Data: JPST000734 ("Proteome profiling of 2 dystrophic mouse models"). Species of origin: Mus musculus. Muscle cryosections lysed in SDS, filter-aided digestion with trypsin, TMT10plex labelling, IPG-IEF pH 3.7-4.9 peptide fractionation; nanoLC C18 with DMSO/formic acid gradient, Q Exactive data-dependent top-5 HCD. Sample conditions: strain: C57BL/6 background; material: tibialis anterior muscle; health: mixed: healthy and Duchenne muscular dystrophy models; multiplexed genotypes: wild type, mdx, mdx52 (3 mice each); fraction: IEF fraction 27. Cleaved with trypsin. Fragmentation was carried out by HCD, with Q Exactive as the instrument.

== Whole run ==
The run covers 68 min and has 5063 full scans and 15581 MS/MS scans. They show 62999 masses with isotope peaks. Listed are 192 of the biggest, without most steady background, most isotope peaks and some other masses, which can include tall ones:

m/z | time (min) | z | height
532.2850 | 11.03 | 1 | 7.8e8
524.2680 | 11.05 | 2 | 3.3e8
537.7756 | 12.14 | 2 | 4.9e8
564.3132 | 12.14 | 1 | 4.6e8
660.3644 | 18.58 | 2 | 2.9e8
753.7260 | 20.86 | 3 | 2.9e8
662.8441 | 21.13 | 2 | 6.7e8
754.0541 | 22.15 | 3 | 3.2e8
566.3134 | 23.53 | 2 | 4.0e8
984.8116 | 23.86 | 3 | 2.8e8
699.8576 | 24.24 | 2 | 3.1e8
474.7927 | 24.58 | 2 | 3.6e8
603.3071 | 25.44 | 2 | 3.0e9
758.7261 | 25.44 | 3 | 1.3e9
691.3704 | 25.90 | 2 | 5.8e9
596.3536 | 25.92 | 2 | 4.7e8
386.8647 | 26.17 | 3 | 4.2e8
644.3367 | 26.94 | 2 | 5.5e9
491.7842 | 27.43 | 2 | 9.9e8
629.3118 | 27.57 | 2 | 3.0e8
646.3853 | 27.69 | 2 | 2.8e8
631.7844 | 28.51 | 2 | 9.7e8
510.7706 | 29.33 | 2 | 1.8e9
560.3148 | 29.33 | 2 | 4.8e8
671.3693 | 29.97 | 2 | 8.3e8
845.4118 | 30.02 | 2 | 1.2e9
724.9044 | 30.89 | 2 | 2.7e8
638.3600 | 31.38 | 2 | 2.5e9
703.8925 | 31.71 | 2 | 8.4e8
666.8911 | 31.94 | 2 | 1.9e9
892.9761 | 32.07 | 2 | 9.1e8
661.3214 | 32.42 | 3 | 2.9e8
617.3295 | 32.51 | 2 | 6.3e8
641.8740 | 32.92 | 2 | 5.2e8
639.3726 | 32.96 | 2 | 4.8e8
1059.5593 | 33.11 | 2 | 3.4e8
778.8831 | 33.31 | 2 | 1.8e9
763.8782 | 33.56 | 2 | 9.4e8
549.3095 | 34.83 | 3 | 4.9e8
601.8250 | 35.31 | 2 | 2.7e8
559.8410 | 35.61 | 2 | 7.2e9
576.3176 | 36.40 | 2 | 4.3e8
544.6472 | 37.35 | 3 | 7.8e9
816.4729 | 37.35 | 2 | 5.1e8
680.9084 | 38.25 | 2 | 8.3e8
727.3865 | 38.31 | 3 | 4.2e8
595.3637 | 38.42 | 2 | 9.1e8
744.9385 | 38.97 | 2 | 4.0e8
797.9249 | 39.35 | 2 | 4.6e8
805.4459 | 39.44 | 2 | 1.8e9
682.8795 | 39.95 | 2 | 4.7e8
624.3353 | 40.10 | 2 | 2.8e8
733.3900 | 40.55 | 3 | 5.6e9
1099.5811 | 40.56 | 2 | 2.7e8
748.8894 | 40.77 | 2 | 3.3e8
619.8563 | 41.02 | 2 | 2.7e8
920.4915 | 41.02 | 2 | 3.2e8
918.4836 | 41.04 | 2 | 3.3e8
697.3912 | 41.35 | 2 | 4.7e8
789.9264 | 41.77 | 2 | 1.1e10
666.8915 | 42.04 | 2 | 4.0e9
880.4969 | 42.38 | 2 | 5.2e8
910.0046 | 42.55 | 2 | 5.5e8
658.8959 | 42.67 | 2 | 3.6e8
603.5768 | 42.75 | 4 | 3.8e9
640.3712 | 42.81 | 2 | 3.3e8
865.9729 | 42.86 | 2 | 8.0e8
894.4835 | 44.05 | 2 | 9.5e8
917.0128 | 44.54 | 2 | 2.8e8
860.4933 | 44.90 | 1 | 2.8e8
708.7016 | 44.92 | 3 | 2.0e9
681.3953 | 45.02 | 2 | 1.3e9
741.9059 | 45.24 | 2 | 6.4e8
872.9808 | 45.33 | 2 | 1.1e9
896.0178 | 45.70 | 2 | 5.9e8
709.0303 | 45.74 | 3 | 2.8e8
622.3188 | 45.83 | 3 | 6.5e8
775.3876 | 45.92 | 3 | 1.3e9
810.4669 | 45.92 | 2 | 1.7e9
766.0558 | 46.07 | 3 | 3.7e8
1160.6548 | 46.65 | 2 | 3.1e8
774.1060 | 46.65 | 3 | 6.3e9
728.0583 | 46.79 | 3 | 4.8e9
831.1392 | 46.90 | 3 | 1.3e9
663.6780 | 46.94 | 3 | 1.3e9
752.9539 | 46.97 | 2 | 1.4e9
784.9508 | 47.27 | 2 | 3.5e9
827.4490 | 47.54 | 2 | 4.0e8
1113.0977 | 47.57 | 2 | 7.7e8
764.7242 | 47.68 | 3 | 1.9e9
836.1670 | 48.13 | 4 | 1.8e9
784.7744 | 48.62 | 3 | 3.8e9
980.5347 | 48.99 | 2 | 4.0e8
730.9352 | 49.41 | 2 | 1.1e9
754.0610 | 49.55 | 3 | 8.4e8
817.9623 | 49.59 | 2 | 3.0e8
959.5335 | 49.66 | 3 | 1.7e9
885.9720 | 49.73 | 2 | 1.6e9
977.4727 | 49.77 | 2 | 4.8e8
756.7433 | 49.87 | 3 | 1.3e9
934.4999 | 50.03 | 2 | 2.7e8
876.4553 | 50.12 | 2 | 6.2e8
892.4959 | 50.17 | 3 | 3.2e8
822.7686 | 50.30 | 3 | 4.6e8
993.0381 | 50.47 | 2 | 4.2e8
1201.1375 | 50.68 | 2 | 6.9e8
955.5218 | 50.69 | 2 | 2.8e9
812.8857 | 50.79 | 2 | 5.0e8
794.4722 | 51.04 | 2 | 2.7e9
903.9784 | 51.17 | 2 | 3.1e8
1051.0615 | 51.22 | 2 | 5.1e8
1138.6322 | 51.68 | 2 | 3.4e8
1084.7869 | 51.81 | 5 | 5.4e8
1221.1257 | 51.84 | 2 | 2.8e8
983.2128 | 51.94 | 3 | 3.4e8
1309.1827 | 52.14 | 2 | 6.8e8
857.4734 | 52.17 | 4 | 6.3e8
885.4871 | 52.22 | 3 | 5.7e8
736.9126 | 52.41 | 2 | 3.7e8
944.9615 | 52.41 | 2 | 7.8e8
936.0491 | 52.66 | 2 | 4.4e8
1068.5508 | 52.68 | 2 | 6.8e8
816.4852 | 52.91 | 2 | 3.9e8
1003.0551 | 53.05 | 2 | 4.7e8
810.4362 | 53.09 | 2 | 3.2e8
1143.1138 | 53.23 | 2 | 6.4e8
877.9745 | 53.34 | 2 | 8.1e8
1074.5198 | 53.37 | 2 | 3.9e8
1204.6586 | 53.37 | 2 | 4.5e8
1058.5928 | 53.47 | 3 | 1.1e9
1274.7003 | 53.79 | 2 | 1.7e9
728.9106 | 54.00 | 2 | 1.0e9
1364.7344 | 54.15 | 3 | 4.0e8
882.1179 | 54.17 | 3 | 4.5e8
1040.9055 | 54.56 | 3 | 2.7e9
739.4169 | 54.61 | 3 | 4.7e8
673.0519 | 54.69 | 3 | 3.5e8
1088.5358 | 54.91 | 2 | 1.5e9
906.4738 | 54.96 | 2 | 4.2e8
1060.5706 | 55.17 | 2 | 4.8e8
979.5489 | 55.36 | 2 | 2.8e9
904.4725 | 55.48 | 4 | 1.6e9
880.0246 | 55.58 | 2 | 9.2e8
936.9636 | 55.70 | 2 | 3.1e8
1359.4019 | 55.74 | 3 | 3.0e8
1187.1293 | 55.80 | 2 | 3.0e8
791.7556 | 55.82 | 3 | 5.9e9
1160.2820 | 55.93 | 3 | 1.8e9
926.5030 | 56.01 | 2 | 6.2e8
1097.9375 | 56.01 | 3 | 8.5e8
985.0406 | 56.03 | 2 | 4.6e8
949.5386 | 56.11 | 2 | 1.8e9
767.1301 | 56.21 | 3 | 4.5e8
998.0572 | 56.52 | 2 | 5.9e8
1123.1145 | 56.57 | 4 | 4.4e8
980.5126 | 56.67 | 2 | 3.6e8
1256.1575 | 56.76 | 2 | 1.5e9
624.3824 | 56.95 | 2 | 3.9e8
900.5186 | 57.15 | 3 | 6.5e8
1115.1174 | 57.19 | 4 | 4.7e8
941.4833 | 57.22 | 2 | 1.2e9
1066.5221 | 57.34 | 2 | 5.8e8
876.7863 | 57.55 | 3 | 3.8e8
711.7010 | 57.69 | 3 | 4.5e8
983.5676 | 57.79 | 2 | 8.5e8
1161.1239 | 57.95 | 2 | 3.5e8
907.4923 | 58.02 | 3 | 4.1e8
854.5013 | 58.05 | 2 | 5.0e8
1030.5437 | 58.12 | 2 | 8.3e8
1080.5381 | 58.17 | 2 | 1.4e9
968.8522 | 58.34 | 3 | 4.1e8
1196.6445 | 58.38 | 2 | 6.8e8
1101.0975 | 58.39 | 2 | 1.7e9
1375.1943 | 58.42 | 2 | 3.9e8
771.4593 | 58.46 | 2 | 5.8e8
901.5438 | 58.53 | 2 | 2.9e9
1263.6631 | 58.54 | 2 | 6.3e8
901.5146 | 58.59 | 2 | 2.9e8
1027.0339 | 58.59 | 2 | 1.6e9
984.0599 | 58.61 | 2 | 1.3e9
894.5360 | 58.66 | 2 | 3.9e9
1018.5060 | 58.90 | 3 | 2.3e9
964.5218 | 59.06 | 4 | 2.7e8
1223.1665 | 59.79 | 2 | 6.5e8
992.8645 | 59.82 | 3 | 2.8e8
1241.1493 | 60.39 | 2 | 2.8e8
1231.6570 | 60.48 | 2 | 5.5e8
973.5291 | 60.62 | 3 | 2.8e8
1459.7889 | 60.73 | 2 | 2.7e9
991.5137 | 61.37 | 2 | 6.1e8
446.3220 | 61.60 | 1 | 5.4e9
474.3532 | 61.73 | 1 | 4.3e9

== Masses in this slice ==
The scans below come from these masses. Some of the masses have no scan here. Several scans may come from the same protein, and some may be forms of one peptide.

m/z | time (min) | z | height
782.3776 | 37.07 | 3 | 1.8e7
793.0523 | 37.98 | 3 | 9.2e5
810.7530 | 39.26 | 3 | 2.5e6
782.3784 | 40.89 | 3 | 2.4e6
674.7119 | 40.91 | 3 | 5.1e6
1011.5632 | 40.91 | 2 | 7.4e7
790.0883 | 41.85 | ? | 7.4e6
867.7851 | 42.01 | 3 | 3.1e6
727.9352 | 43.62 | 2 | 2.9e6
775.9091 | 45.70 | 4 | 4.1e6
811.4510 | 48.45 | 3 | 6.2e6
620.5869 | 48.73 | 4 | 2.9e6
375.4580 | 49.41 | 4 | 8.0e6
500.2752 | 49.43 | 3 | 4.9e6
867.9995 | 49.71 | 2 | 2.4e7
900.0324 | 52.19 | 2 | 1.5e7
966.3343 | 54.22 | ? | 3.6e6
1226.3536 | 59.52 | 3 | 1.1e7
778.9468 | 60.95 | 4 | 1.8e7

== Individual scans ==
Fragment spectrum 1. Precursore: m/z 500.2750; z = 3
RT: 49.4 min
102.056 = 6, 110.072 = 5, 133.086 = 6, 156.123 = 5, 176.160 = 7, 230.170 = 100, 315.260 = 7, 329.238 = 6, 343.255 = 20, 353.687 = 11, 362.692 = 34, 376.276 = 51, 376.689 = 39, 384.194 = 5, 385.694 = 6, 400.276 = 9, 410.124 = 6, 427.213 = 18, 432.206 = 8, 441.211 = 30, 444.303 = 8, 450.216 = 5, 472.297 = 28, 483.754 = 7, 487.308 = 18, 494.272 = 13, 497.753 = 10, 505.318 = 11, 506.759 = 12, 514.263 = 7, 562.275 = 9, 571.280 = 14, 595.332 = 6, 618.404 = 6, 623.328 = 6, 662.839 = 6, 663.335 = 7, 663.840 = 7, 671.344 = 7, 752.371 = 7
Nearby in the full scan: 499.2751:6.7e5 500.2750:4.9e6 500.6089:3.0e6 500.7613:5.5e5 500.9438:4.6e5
Match: not identified

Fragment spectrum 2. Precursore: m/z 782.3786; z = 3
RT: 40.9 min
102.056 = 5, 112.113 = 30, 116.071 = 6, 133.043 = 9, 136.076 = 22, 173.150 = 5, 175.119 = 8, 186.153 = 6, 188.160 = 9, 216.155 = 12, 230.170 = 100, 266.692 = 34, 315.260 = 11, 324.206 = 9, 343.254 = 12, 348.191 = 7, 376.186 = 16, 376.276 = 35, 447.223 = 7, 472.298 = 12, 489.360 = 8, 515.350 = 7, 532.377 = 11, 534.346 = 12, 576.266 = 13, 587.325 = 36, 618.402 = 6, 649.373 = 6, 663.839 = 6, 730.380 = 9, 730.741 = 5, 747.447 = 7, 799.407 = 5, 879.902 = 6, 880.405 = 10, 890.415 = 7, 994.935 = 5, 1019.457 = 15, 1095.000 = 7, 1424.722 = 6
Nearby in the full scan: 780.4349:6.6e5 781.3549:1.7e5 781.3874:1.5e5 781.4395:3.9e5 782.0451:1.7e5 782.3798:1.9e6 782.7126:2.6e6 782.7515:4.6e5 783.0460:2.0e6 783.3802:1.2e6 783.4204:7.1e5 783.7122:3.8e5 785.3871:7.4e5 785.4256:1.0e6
Match: (tmt)-LEDE(me)C(cam)EYAC(cam)GVEDRK(tmt)
P(correct): 0.90
Lower-ranked matches: -
Protein: Titin (Ttn, A2ASS6)
What each peak is: y1 +K(tmt) 376.276 | y2 +R 532.377 | y2++ 266.692 | y3++ +D 324.206 | y9++ 663.839 | y12++ +E(me)C(cam)E 879.902 | b1 +(tmt)-L 343.254 | b2 +E 472.298 | b3 +D 587.325 | b4 +E(me) 730.380 | b5 +C(cam) 890.415 | b6 +E 1019.457 | y2-NH3 515.350 | a1 315.260 | imm. E 102.056 | imm. C(cam) 133.043 | imm. Y 136.076 | cleaved tag 230.170 | y12++ M+1 880.405

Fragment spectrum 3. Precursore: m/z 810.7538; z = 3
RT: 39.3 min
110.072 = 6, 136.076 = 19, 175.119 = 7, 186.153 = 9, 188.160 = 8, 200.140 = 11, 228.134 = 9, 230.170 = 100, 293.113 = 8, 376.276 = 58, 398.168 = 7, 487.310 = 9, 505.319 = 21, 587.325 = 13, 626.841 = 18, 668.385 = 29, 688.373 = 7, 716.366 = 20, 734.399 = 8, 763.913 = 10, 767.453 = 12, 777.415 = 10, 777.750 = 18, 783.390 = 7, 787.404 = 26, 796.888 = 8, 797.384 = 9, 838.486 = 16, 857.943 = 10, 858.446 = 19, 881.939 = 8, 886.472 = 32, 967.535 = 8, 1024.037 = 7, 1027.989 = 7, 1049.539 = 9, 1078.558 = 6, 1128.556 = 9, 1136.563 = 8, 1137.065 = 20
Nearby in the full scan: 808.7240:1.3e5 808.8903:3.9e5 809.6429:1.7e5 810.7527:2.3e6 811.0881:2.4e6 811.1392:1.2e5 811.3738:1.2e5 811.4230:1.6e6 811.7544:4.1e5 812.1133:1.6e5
Match: (tmt)-EK(succ)EAVYEREEAVYEK(tmt)
P(correct): 0.90
Lower-ranked matches: -
Protein: Titin (Ttn, A2ASS6)
What each peak is: y1 +K(tmt) 376.276 | y2 +E 505.319 | y3 +Y 668.385 | y4 +V 767.453 | y5 +A 838.486 | y6 +E 967.535 | y8++ +RE 626.841 | y12++ 857.943 | b2 +(tmt)-EK(succ) 587.325 | b3 +E 716.366 | b4 +A 787.404 | b5 +V 886.472 | b6 +Y 1049.539 | b10++ 796.888 | b12++ +AV 881.939 | b14++ +YE 1027.989 | y2-H2O 487.310 | y7-H2O 1078.558 | a3 688.373 | int. YE 293.113 | imm. Y 136.076 | cleaved tag 230.170 | b10++ M+1 797.384 | y12++ M+1 858.446

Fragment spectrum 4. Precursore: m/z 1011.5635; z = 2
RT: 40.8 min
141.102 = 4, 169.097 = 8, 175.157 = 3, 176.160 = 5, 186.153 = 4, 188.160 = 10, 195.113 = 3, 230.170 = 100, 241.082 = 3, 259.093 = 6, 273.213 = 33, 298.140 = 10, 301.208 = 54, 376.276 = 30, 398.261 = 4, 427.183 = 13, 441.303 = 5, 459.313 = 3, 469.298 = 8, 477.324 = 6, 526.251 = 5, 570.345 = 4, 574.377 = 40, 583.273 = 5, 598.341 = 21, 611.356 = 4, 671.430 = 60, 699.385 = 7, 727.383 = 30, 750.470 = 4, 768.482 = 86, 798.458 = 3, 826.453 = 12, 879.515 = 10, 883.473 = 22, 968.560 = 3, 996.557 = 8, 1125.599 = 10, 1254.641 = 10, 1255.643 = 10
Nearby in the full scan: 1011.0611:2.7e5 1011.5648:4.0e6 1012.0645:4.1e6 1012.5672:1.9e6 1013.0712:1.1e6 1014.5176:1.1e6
Match: (tmt)-APAEEVGIEEPPPTK(tmt)
P(correct): 0.99
Lower-ranked matches: -
Protein: Titin (Ttn, A2ASS6)
What each peak is: y1 +K(tmt) 376.276 | y2 +T 477.324 | y3 +P 574.377 | y4 +P 671.430 | y5 +P 768.482 | b1 +(tmt)-A 301.208 | b2 +P 398.261 | b3 +A 469.298 | b4 +E 598.341 | b5 +E 727.383 | b6 +V 826.453 | b7 +G 883.473 | b8 +I 996.557 | b9 +E 1125.599 | b10 +E 1254.641 | y2-H2O 459.313 | y5-H2O 750.470 | y6-H2O 879.515 | a1 273.213 | a3 441.303 | a4 570.345 | a5 699.385 | a6 798.458 | a8 968.560 | int. PA-CO 141.102 | int. PA 169.097 | int. PP 195.113 | int. EE-H2O 241.082 | int. EE 259.093 | int. PAE 298.140 | int. PAEE 427.183 | int. PAEEV 526.251 | int. PAEEVG 583.273 | cleaved tag 230.170 | b10 M+1 1255.643

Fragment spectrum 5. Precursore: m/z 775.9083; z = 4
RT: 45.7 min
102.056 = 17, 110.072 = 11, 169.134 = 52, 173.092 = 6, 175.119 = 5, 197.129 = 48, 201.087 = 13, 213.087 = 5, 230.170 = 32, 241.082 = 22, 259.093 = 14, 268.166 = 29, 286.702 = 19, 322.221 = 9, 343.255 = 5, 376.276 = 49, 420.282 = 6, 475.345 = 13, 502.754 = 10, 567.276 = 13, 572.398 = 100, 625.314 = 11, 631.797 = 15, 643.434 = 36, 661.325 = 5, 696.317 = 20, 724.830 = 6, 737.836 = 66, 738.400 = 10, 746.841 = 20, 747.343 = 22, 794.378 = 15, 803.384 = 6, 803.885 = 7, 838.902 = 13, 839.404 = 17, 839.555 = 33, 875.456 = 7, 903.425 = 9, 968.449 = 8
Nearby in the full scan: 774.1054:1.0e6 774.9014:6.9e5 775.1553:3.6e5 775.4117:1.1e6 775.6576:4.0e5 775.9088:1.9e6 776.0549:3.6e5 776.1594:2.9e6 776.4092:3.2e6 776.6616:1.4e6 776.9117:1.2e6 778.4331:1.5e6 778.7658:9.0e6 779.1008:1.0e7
Match: (tmt)-EEHLHEEEETIAEEEVVPVAPVK(tmt)
P(correct): 0.99
Lower-ranked matches: -
Protein: Titin (Ttn, A2ASS6)
What each peak is: y1 +K(tmt) 376.276 | y2 +V 475.345 | y3 +P 572.398 | y3++ 286.702 | y4 +A 643.434 | y4++ 322.221 | y6 +PV 839.555 | y6++ 420.282 | b3 +(tmt)-EEH 625.314 | b4 +L 738.400 | b5 +H 875.456 | b6++ +E 502.754 | b7++ +E 567.276 | b8++ +E 631.797 | b9++ +E 696.317 | b10++ +T 746.841 | b11++ +I 803.384 | b12++ +A 838.902 | b13++ +E 903.425 | b10-H2O++ 737.836 | b11-H2O++ 794.378 | int. VP-CO 169.134 | int. AE-CO 173.092 | int. VP 197.129 | int. AE 201.087 | int. EE-H2O 241.082 | int. EE 259.093 | int. PVA 268.166 | imm. E 102.056 | imm. H 110.072 | cleaved tag 230.170 | b10++ M+1 747.343 | b11++ M+1 803.885 | b12++ M+1 839.404

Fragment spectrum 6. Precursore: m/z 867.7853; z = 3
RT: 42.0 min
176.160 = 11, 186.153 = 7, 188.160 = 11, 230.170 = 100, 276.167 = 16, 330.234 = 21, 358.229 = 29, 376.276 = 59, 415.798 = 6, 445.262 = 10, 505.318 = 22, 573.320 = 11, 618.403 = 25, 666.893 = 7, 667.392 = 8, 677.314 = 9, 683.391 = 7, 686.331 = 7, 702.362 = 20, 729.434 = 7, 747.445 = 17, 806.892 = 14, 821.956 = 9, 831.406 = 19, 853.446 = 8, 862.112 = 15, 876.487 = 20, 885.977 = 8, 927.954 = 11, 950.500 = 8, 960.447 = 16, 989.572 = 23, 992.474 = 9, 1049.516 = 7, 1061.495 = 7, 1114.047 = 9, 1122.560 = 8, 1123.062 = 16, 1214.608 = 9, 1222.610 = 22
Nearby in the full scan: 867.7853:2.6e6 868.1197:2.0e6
Match: (tmt)-QSQEEETH(ox)RLEIEELEK(tmt)
P(correct): 0.70
Lower-ranked matches: -
Protein: Titin (Ttn, A2ASS6), if the peptide is right
What each peak is: y1 +K(tmt) 376.276 | y2 +E 505.318 | y3 +L 618.403 | y4 +E 747.445 | y5 +E 876.487 | y6 +I 989.572 | y12++ 885.977 | y13++ +E 950.500 | y16++ +SQE 1122.560 | b1 +(tmt)-Q 358.229 | b2 +S 445.262 | b3 +Q 573.320 | b4 +E 702.362 | b5 +E 831.406 | b6 +E 960.447 | b7 +T 1061.495 | b11++ 806.892 | b13++ +IE 927.954 | b14++ +E 992.474 | y4-H2O 729.434 | y16-NH3++ 1114.047 | b9-NH3++ 677.314 | a1 330.234 | prec-NH3+++ 862.112 | cleaved tag 230.170 | y16++ M+1 1123.062

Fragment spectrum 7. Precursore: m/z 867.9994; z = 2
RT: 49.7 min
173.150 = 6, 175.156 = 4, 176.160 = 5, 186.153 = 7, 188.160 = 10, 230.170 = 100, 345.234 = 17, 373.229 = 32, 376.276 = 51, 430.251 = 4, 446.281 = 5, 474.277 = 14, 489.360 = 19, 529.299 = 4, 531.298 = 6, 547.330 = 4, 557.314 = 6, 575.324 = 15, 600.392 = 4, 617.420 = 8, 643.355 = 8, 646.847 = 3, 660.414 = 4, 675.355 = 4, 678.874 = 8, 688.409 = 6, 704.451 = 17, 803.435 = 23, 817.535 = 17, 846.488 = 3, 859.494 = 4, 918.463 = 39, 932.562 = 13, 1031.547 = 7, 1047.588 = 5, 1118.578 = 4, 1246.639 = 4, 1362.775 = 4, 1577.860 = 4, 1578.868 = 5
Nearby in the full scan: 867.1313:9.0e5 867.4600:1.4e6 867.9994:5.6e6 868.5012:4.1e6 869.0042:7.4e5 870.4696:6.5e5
Match: (tmt)-E(me)TTLDDISQIK(tmt)
P(correct): 0.90
Lower-ranked matches: -
Protein: Titin (Ttn, A2ASS6)
What each peak is: y1 +K(tmt) 376.276 | y2 +I 489.360 | y3 +Q 617.420 | y4 +S 704.451 | y5 +I 817.535 | y6 +D 932.562 | y7 +D 1047.588 | y10 +TTL 1362.775 | b1 +(tmt)-E(me) 373.229 | b2 +T 474.277 | b3 +T 575.324 | b4 +L 688.409 | b5 +D 803.435 | b6 +D 918.463 | b7 +I 1031.547 | b8 +S 1118.578 | b9 +Q 1246.639 | y3-NH3 600.392 | b3-H2O 557.314 | a1 345.234 | a2 446.281 | a3 547.330 | a4 660.414 | prec-NH3++ 859.494 | cleaved tag 230.170

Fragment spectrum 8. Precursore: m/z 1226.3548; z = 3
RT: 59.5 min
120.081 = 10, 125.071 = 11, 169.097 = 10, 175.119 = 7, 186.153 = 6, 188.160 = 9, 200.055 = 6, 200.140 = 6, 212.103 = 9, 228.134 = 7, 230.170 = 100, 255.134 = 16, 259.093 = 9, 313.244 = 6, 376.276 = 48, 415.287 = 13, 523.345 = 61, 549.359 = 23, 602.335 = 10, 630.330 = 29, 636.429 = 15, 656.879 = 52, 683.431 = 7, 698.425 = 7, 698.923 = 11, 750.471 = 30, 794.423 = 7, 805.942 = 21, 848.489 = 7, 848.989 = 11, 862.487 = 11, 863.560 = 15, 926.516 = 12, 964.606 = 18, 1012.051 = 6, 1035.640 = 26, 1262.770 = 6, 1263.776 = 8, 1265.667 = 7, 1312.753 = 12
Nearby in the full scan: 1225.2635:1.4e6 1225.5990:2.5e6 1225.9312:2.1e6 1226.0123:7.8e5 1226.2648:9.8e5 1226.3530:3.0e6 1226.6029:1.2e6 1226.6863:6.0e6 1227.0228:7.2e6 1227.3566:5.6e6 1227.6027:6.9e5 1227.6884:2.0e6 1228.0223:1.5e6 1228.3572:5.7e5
Match: (tmt)-DGK(succ)PLK(tmt)DSPNIQTSFLDNIATLNIFK(tmt)
P(correct): 0.85
Lower-ranked matches: -
Protein: Titin (Ttn, A2ASS6)
What each peak is: y1 +K(tmt) 376.276 | y2 +F 523.345 | y3 +I 636.429 | y4 +N 750.471 | y5 +L 863.560 | y6 +T 964.606 | y7 +A 1035.640 | y9 +NI 1262.770 | b3 +(tmt)-DGK(succ) 630.330 | b7 1312.753 | b7++ 656.879 | b10++ +SPN 805.942 | b11++ +I 862.487 | b12++ +Q 926.516 | b14-NH3++ 1012.051 | a3 602.335 | int. NI-CO 200.140 | int. PN 212.103 | int. NI 228.134 | int. PLK(tmt)D 683.431 | imm. F 120.081 | cleaved tag 230.170 | y9 M+1 1263.776

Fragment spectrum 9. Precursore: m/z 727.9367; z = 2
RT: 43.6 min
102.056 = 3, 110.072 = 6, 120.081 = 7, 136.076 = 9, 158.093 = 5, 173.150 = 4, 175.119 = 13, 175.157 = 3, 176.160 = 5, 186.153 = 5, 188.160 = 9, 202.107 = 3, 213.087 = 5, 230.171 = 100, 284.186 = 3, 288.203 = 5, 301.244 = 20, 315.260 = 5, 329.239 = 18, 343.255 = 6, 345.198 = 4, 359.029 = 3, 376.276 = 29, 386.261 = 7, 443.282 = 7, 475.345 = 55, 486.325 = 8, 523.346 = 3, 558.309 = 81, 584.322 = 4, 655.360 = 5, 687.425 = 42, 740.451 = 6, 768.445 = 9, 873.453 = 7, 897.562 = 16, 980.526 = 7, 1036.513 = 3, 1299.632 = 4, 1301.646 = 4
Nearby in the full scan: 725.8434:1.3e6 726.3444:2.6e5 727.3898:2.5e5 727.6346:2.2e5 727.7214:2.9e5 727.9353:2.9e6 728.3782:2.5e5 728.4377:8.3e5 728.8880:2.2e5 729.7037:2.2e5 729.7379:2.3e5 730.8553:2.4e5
Match: (tmt)-VGGDPIPN(deam)VK(tmt)
P(correct): 0.99
Lower-ranked matches: -
Protein: Titin (Ttn, A2ASS6)
What each peak is: y1 +K(tmt) 376.276 | y2 +V 475.345 | y4 +PN(deam) 687.425 | y6 +PI 897.562 | b1 +(tmt)-V 329.239 | b2 +G 386.261 | b3 +G 443.282 | b4 +D 558.309 | b5 +P 655.360 | b6 +I 768.445 | b8 +PN(deam) 980.526 | a1 301.244 | a6 740.451 | int. DP 213.087 | cleaved tag 230.171

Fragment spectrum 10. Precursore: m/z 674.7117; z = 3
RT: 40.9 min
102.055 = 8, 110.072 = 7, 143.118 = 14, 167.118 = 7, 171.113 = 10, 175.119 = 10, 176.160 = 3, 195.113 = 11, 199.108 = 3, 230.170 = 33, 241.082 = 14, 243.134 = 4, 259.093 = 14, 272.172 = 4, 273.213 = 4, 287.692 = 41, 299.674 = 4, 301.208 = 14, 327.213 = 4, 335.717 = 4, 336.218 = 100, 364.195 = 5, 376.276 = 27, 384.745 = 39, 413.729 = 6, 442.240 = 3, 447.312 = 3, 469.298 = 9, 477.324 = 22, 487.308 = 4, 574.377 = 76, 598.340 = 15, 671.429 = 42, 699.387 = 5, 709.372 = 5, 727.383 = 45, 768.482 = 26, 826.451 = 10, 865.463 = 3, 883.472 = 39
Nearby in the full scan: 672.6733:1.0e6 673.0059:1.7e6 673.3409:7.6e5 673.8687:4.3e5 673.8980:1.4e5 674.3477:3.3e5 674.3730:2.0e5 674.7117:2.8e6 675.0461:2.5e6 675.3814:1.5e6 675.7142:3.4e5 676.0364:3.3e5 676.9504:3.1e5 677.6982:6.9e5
The same neutral mass as scan 4, in a different charge state and at about the same time. Recurring here: that scan's b5, b6, b7, y1, y2, y3, y4 and y5.
Match: (tmt)-APAEEVGIEEPPPTK(tmt)
P(correct): 0.99
Lower-ranked matches: -
Protein: Titin (Ttn, A2ASS6)
What each peak is: y1 +K(tmt) 376.276 | y2 +T 477.324 | y3 +P 574.377 | y3++ 287.692 | y4 +P 671.429 | y4++ 336.218 | y5 +P 768.482 | y5++ 384.745 | b1 +(tmt)-A 301.208 | b3 +PA 469.298 | b4 +E 598.340 | b5 +E 727.383 | b6 +V 826.451 | b7 +G 883.472 | y4-H2O++ 327.213 | b5-H2O 709.372 | b7-H2O 865.463 | a1 273.213 | a5 699.387 | int. GI-CO 143.118 | int. PP-CO 167.118 | int. GI 171.113 | int. PP 195.113 | int. PT 199.108 | int. EE-H2O 241.082 | int. IE 243.134 | int. EE 259.093 | imm. E 102.055 | cleaved tag 230.170

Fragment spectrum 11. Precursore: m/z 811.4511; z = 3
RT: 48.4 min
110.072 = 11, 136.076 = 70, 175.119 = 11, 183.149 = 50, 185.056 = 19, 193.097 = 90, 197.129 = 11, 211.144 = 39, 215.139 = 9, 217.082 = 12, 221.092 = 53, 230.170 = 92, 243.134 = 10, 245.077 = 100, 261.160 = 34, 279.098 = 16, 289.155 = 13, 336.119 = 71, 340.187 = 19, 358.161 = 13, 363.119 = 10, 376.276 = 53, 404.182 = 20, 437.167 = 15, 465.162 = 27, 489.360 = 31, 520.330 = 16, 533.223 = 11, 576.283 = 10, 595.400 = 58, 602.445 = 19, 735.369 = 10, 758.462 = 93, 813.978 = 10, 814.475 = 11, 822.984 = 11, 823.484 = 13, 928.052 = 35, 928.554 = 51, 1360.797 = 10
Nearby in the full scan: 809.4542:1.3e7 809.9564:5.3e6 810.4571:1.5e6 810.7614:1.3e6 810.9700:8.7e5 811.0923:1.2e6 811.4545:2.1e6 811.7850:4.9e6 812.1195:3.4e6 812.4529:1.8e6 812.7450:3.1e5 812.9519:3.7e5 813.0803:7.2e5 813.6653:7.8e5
Match: GYDEIPLEPNDK(tmt)TEILK(tmt)
P(correct): 0.99
Lower-ranked matches: -
Protein: Titin (Ttn, A2ASS6)
What each peak is: y1 +K(tmt) 376.276 | y2 +L 489.360 | y3 +I 602.445 | y6++ +K(tmt)TE 595.400 | y9++ +PND 758.462 | y10++ +E 822.984 | y12++ +PL 928.052 | b2 +GY 221.092 | b3 +D 336.119 | b4 +E 465.162 | y10-H2O++ 813.978 | y10-NH3++ 814.475 | a2 193.097 | a4 437.167 | int. IP-CO 183.149 | int. IP 211.144 | int. EI-CO 215.139 | int. DE-CO 217.082 | int. EI 243.134 | int. DE 245.077 | int. YD 279.098 | int. EIP 340.187 | int. DEI 358.161 | imm. Y 136.076 | cleaved tag 230.170 | y10++ M+1 823.484 | y12++ M+1 928.554

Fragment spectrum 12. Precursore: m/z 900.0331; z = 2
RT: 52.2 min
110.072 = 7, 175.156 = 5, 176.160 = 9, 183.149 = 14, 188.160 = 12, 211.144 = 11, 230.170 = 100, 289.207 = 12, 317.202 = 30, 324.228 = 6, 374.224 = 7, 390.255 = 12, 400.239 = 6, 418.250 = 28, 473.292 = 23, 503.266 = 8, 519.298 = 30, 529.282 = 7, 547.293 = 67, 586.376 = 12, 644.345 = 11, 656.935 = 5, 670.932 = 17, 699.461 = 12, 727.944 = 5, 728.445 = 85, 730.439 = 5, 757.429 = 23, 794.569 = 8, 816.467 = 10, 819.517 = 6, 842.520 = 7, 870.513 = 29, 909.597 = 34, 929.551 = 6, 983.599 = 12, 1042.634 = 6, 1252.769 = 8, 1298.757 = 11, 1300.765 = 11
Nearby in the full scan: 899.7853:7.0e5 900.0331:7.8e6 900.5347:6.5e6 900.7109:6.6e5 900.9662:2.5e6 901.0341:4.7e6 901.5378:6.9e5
Match: (tmt)-STEPILIK(tmt)DPID
P(correct): 0.99
Lower-ranked matches: -
Protein: Titin (Ttn, A2ASS6)
What each peak is: y5 816.467 | y6 +I 929.551 | y7 +L 1042.634 | y9 +PI 1252.769 | b1 +(tmt)-S 317.202 | b2 +T 418.250 | b3 +E 547.293 | b4 +P 644.345 | b5 +I 757.429 | b6 +L 870.513 | b7 +I 983.599 | b8++ +K(tmt) 670.932 | b9++ +D 728.445 | b2-H2O 400.239 | b3-H2O 529.282 | a1 289.207 | a2 390.255 | a3 519.298 | a6 842.520 | int. PI-CO 183.149 | int. PI 211.144 | int. PIL 324.228 | int. K(tmt)D 473.292 | int. IK(tmt)D 586.376 | int. LIK(tmt)D 699.461 | int. PILIK(tmt) 794.569 | int. PILIK(tmt)D 909.597 | cleaved tag 230.170

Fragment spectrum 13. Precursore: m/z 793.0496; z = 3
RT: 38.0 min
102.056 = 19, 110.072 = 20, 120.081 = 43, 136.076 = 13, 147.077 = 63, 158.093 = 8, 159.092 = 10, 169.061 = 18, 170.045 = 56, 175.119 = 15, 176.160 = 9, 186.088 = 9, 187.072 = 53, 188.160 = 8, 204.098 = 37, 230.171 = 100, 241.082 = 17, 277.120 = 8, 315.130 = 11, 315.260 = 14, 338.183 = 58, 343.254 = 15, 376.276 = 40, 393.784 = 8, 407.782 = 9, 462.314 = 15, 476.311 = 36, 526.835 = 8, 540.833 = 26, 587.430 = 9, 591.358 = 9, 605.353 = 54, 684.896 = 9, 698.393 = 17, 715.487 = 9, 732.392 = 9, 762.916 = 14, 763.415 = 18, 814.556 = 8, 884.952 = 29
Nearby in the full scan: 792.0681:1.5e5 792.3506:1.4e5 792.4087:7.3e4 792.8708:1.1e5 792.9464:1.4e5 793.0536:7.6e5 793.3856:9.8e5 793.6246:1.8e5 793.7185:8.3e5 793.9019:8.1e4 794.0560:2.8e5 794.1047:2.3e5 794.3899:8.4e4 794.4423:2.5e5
Match: (tmt)-K(tmt)QVHEEWEEDFEEGQ
P(correct): 0.99
Lower-ranked matches: -
Protein: Titin (Ttn, A2ASS6)
What each peak is: y1 +Q 147.077 | y2 +G 204.098 | b1 +(tmt)-K(tmt) 587.430 | b2 +Q 715.487 | b3 +V 814.556 | b3++ 407.782 | b4++ +H 476.311 | b5++ +E 540.833 | b6++ +E 605.353 | b7++ +W 698.393 | b8++ +E 762.916 | b10++ +ED 884.952 | y2-H2O 186.088 | y2-NH3 187.072 | y3-H2O 315.130 | int. FE 277.120 | imm. E 102.056 | imm. H 110.072 | imm. F 120.081 | imm. W 159.092 | cleaved tag 230.171 | b8++ M+1 763.415

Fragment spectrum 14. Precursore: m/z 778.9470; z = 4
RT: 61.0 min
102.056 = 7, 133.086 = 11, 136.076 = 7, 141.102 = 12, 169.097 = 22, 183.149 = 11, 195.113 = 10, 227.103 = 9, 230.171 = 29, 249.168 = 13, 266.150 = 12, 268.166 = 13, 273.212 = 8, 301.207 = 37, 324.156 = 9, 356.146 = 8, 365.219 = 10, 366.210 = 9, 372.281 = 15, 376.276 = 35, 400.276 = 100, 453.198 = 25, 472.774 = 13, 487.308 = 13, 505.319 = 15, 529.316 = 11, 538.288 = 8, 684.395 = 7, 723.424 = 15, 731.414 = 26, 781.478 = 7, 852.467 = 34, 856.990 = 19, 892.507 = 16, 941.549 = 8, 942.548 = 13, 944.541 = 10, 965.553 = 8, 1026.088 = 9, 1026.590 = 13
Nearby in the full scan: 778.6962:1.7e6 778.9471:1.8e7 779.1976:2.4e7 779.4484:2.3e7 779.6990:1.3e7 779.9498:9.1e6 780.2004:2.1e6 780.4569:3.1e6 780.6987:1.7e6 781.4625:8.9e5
Match: unknown

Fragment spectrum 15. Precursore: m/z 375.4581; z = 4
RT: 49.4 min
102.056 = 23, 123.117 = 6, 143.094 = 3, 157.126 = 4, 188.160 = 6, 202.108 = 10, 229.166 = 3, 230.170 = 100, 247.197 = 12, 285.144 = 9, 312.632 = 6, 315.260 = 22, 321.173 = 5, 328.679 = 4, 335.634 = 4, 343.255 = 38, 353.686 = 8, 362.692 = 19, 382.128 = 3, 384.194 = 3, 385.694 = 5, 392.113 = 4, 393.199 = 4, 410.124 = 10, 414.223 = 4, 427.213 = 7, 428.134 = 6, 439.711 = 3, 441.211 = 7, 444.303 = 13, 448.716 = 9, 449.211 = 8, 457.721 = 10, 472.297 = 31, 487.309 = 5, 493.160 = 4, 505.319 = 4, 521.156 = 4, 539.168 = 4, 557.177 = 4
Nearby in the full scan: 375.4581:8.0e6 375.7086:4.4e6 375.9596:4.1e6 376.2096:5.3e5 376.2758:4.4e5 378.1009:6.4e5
Match: (tmt)-LEIEELEK(tmt), carrying a calcium ion in place of two protons (+37.947 Da) at an undetermined site
P(correct): 0.90
Lower-ranked matches: -
Protein: Titin (Ttn, A2ASS6)
What each peak is: y3++ +LE(ca)K(tmt) 328.679 | y4++ +E 393.199 | y5++ +E 457.721 | b1 +(tmt)-L 343.255 | b2 +E 472.297 | y4-H2O++ 384.194 | y5-H2O++ 448.716 | y5-NH3++ 449.211 | a1 315.260 | a2 444.303 | int. ELE(ca)-H2O 392.113 | int. ELE(ca) 410.124 | int. EELE(ca) 539.168 | imm. E 102.056 | cleaved tag 230.170

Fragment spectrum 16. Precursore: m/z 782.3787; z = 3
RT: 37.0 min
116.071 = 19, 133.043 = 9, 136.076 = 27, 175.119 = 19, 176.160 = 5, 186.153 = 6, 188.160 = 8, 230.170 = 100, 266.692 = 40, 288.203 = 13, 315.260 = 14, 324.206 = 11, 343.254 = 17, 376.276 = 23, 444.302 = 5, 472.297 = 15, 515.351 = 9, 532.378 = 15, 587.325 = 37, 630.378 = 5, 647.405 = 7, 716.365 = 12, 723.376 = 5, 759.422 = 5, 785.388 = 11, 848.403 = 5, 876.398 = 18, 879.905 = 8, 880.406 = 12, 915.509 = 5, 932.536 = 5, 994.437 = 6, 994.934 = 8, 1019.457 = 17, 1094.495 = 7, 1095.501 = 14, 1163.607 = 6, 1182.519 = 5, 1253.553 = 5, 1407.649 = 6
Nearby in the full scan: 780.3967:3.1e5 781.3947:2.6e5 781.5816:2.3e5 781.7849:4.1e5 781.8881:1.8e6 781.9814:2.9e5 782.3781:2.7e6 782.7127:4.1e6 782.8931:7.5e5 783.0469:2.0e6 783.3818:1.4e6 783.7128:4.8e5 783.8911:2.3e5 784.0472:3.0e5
The same precursor as scan 2, but 4 min earlier. A modification may sit on another residue here, which would move the fragments between the two sites. Recurring here: that scan's b2, b3, b6, y1, y2, y2++, y3++ and y12++.
Match: (tmt)-LEDEC(cam)E(me)YAC(cam)GVEDRK(tmt)
P(correct): 0.90
Lower-ranked matches: -
Protein: Titin (Ttn, A2ASS6)
What each peak is: y1 +K(tmt) 376.276 | y2 +R 532.378 | y2++ 266.692 | y3 +D 647.405 | y3++ 324.206 | y6 +GVE 932.536 | y8 +AC(cam) 1163.607 | y12++ 879.905 | b1 +(tmt)-L 343.254 | b2 +E 472.297 | b3 +D 587.325 | b4 +E 716.365 | b5 +C(cam) 876.398 | b6 +E(me) 1019.457 | b7 +Y 1182.519 | b8 +A 1253.553 | y2-NH3 515.351 | y3-NH3 630.378 | y4-NH3 759.422 | y6-NH3 915.509 | a1 315.260 | a2 444.302 | a5 848.403 | imm. C(cam) 133.043 | imm. Y 136.076 | cleaved tag 230.170 | y12++ M+1 880.406

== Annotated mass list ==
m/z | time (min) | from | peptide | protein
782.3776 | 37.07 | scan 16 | (tmt)-LEDEC(cam)E(me)YAC(cam)GVEDRK(tmt) | Ttn
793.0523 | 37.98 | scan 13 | (tmt)-K(tmt)QVHEEWEEDFEEGQ | Ttn
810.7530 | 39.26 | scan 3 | (tmt)-EK(succ)EAVYEREEAVYEK(tmt) | Ttn
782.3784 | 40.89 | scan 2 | (tmt)-LEDE(me)C(cam)EYAC(cam)GVEDRK(tmt) | Ttn
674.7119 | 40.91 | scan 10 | (tmt)-APAEEVGIEEPPPTK(tmt) | Ttn
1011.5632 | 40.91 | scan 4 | (tmt)-APAEEVGIEEPPPTK(tmt) | Ttn
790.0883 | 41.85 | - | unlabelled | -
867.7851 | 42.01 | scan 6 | (tmt)-QSQEEETH(ox)RLEIEELEK(tmt) (uncertain) | Ttn, if the peptide is right
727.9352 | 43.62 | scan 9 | (tmt)-VGGDPIPN(deam)VK(tmt) | Ttn
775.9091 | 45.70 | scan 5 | (tmt)-EEHLHEEEETIAEEEVVPVAPVK(tmt) | Ttn
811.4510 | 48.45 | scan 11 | GYDEIPLEPNDK(tmt)TEILK(tmt) | Ttn
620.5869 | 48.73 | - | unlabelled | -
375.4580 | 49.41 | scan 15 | (tmt)-LEIEELEK(tmt) with a calcium ion in place of two protons (+37.947 Da) (unlocalised) | Ttn
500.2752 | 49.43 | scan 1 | unlabelled | -
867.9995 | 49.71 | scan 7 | (tmt)-E(me)TTLDDISQIK(tmt) | Ttn
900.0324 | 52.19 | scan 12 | (tmt)-STEPILIK(tmt)DPID | Ttn
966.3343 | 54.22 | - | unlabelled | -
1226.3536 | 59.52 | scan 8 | (tmt)-DGK(succ)PLK(tmt)DSPNIQTSFLDNIATLNIFK(tmt) | Ttn
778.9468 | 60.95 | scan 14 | unlabelled | -

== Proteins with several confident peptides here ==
- Scans 2, 3, 4, 5, 7, 8, 9, 10, 11, 12, 13, 15 and 16: 11 peptides of Titin (Ttn, A2ASS6). These scans cover residues 8981-9006, 9365-9374, 9512-9519, 9939-9953, 9997-10011, 10494-10508, 10831-10853, 13130-13146, 13423-13433, 14675-14689 and 15760-15771 of its 35213 residues. Scan 6 may belong here too.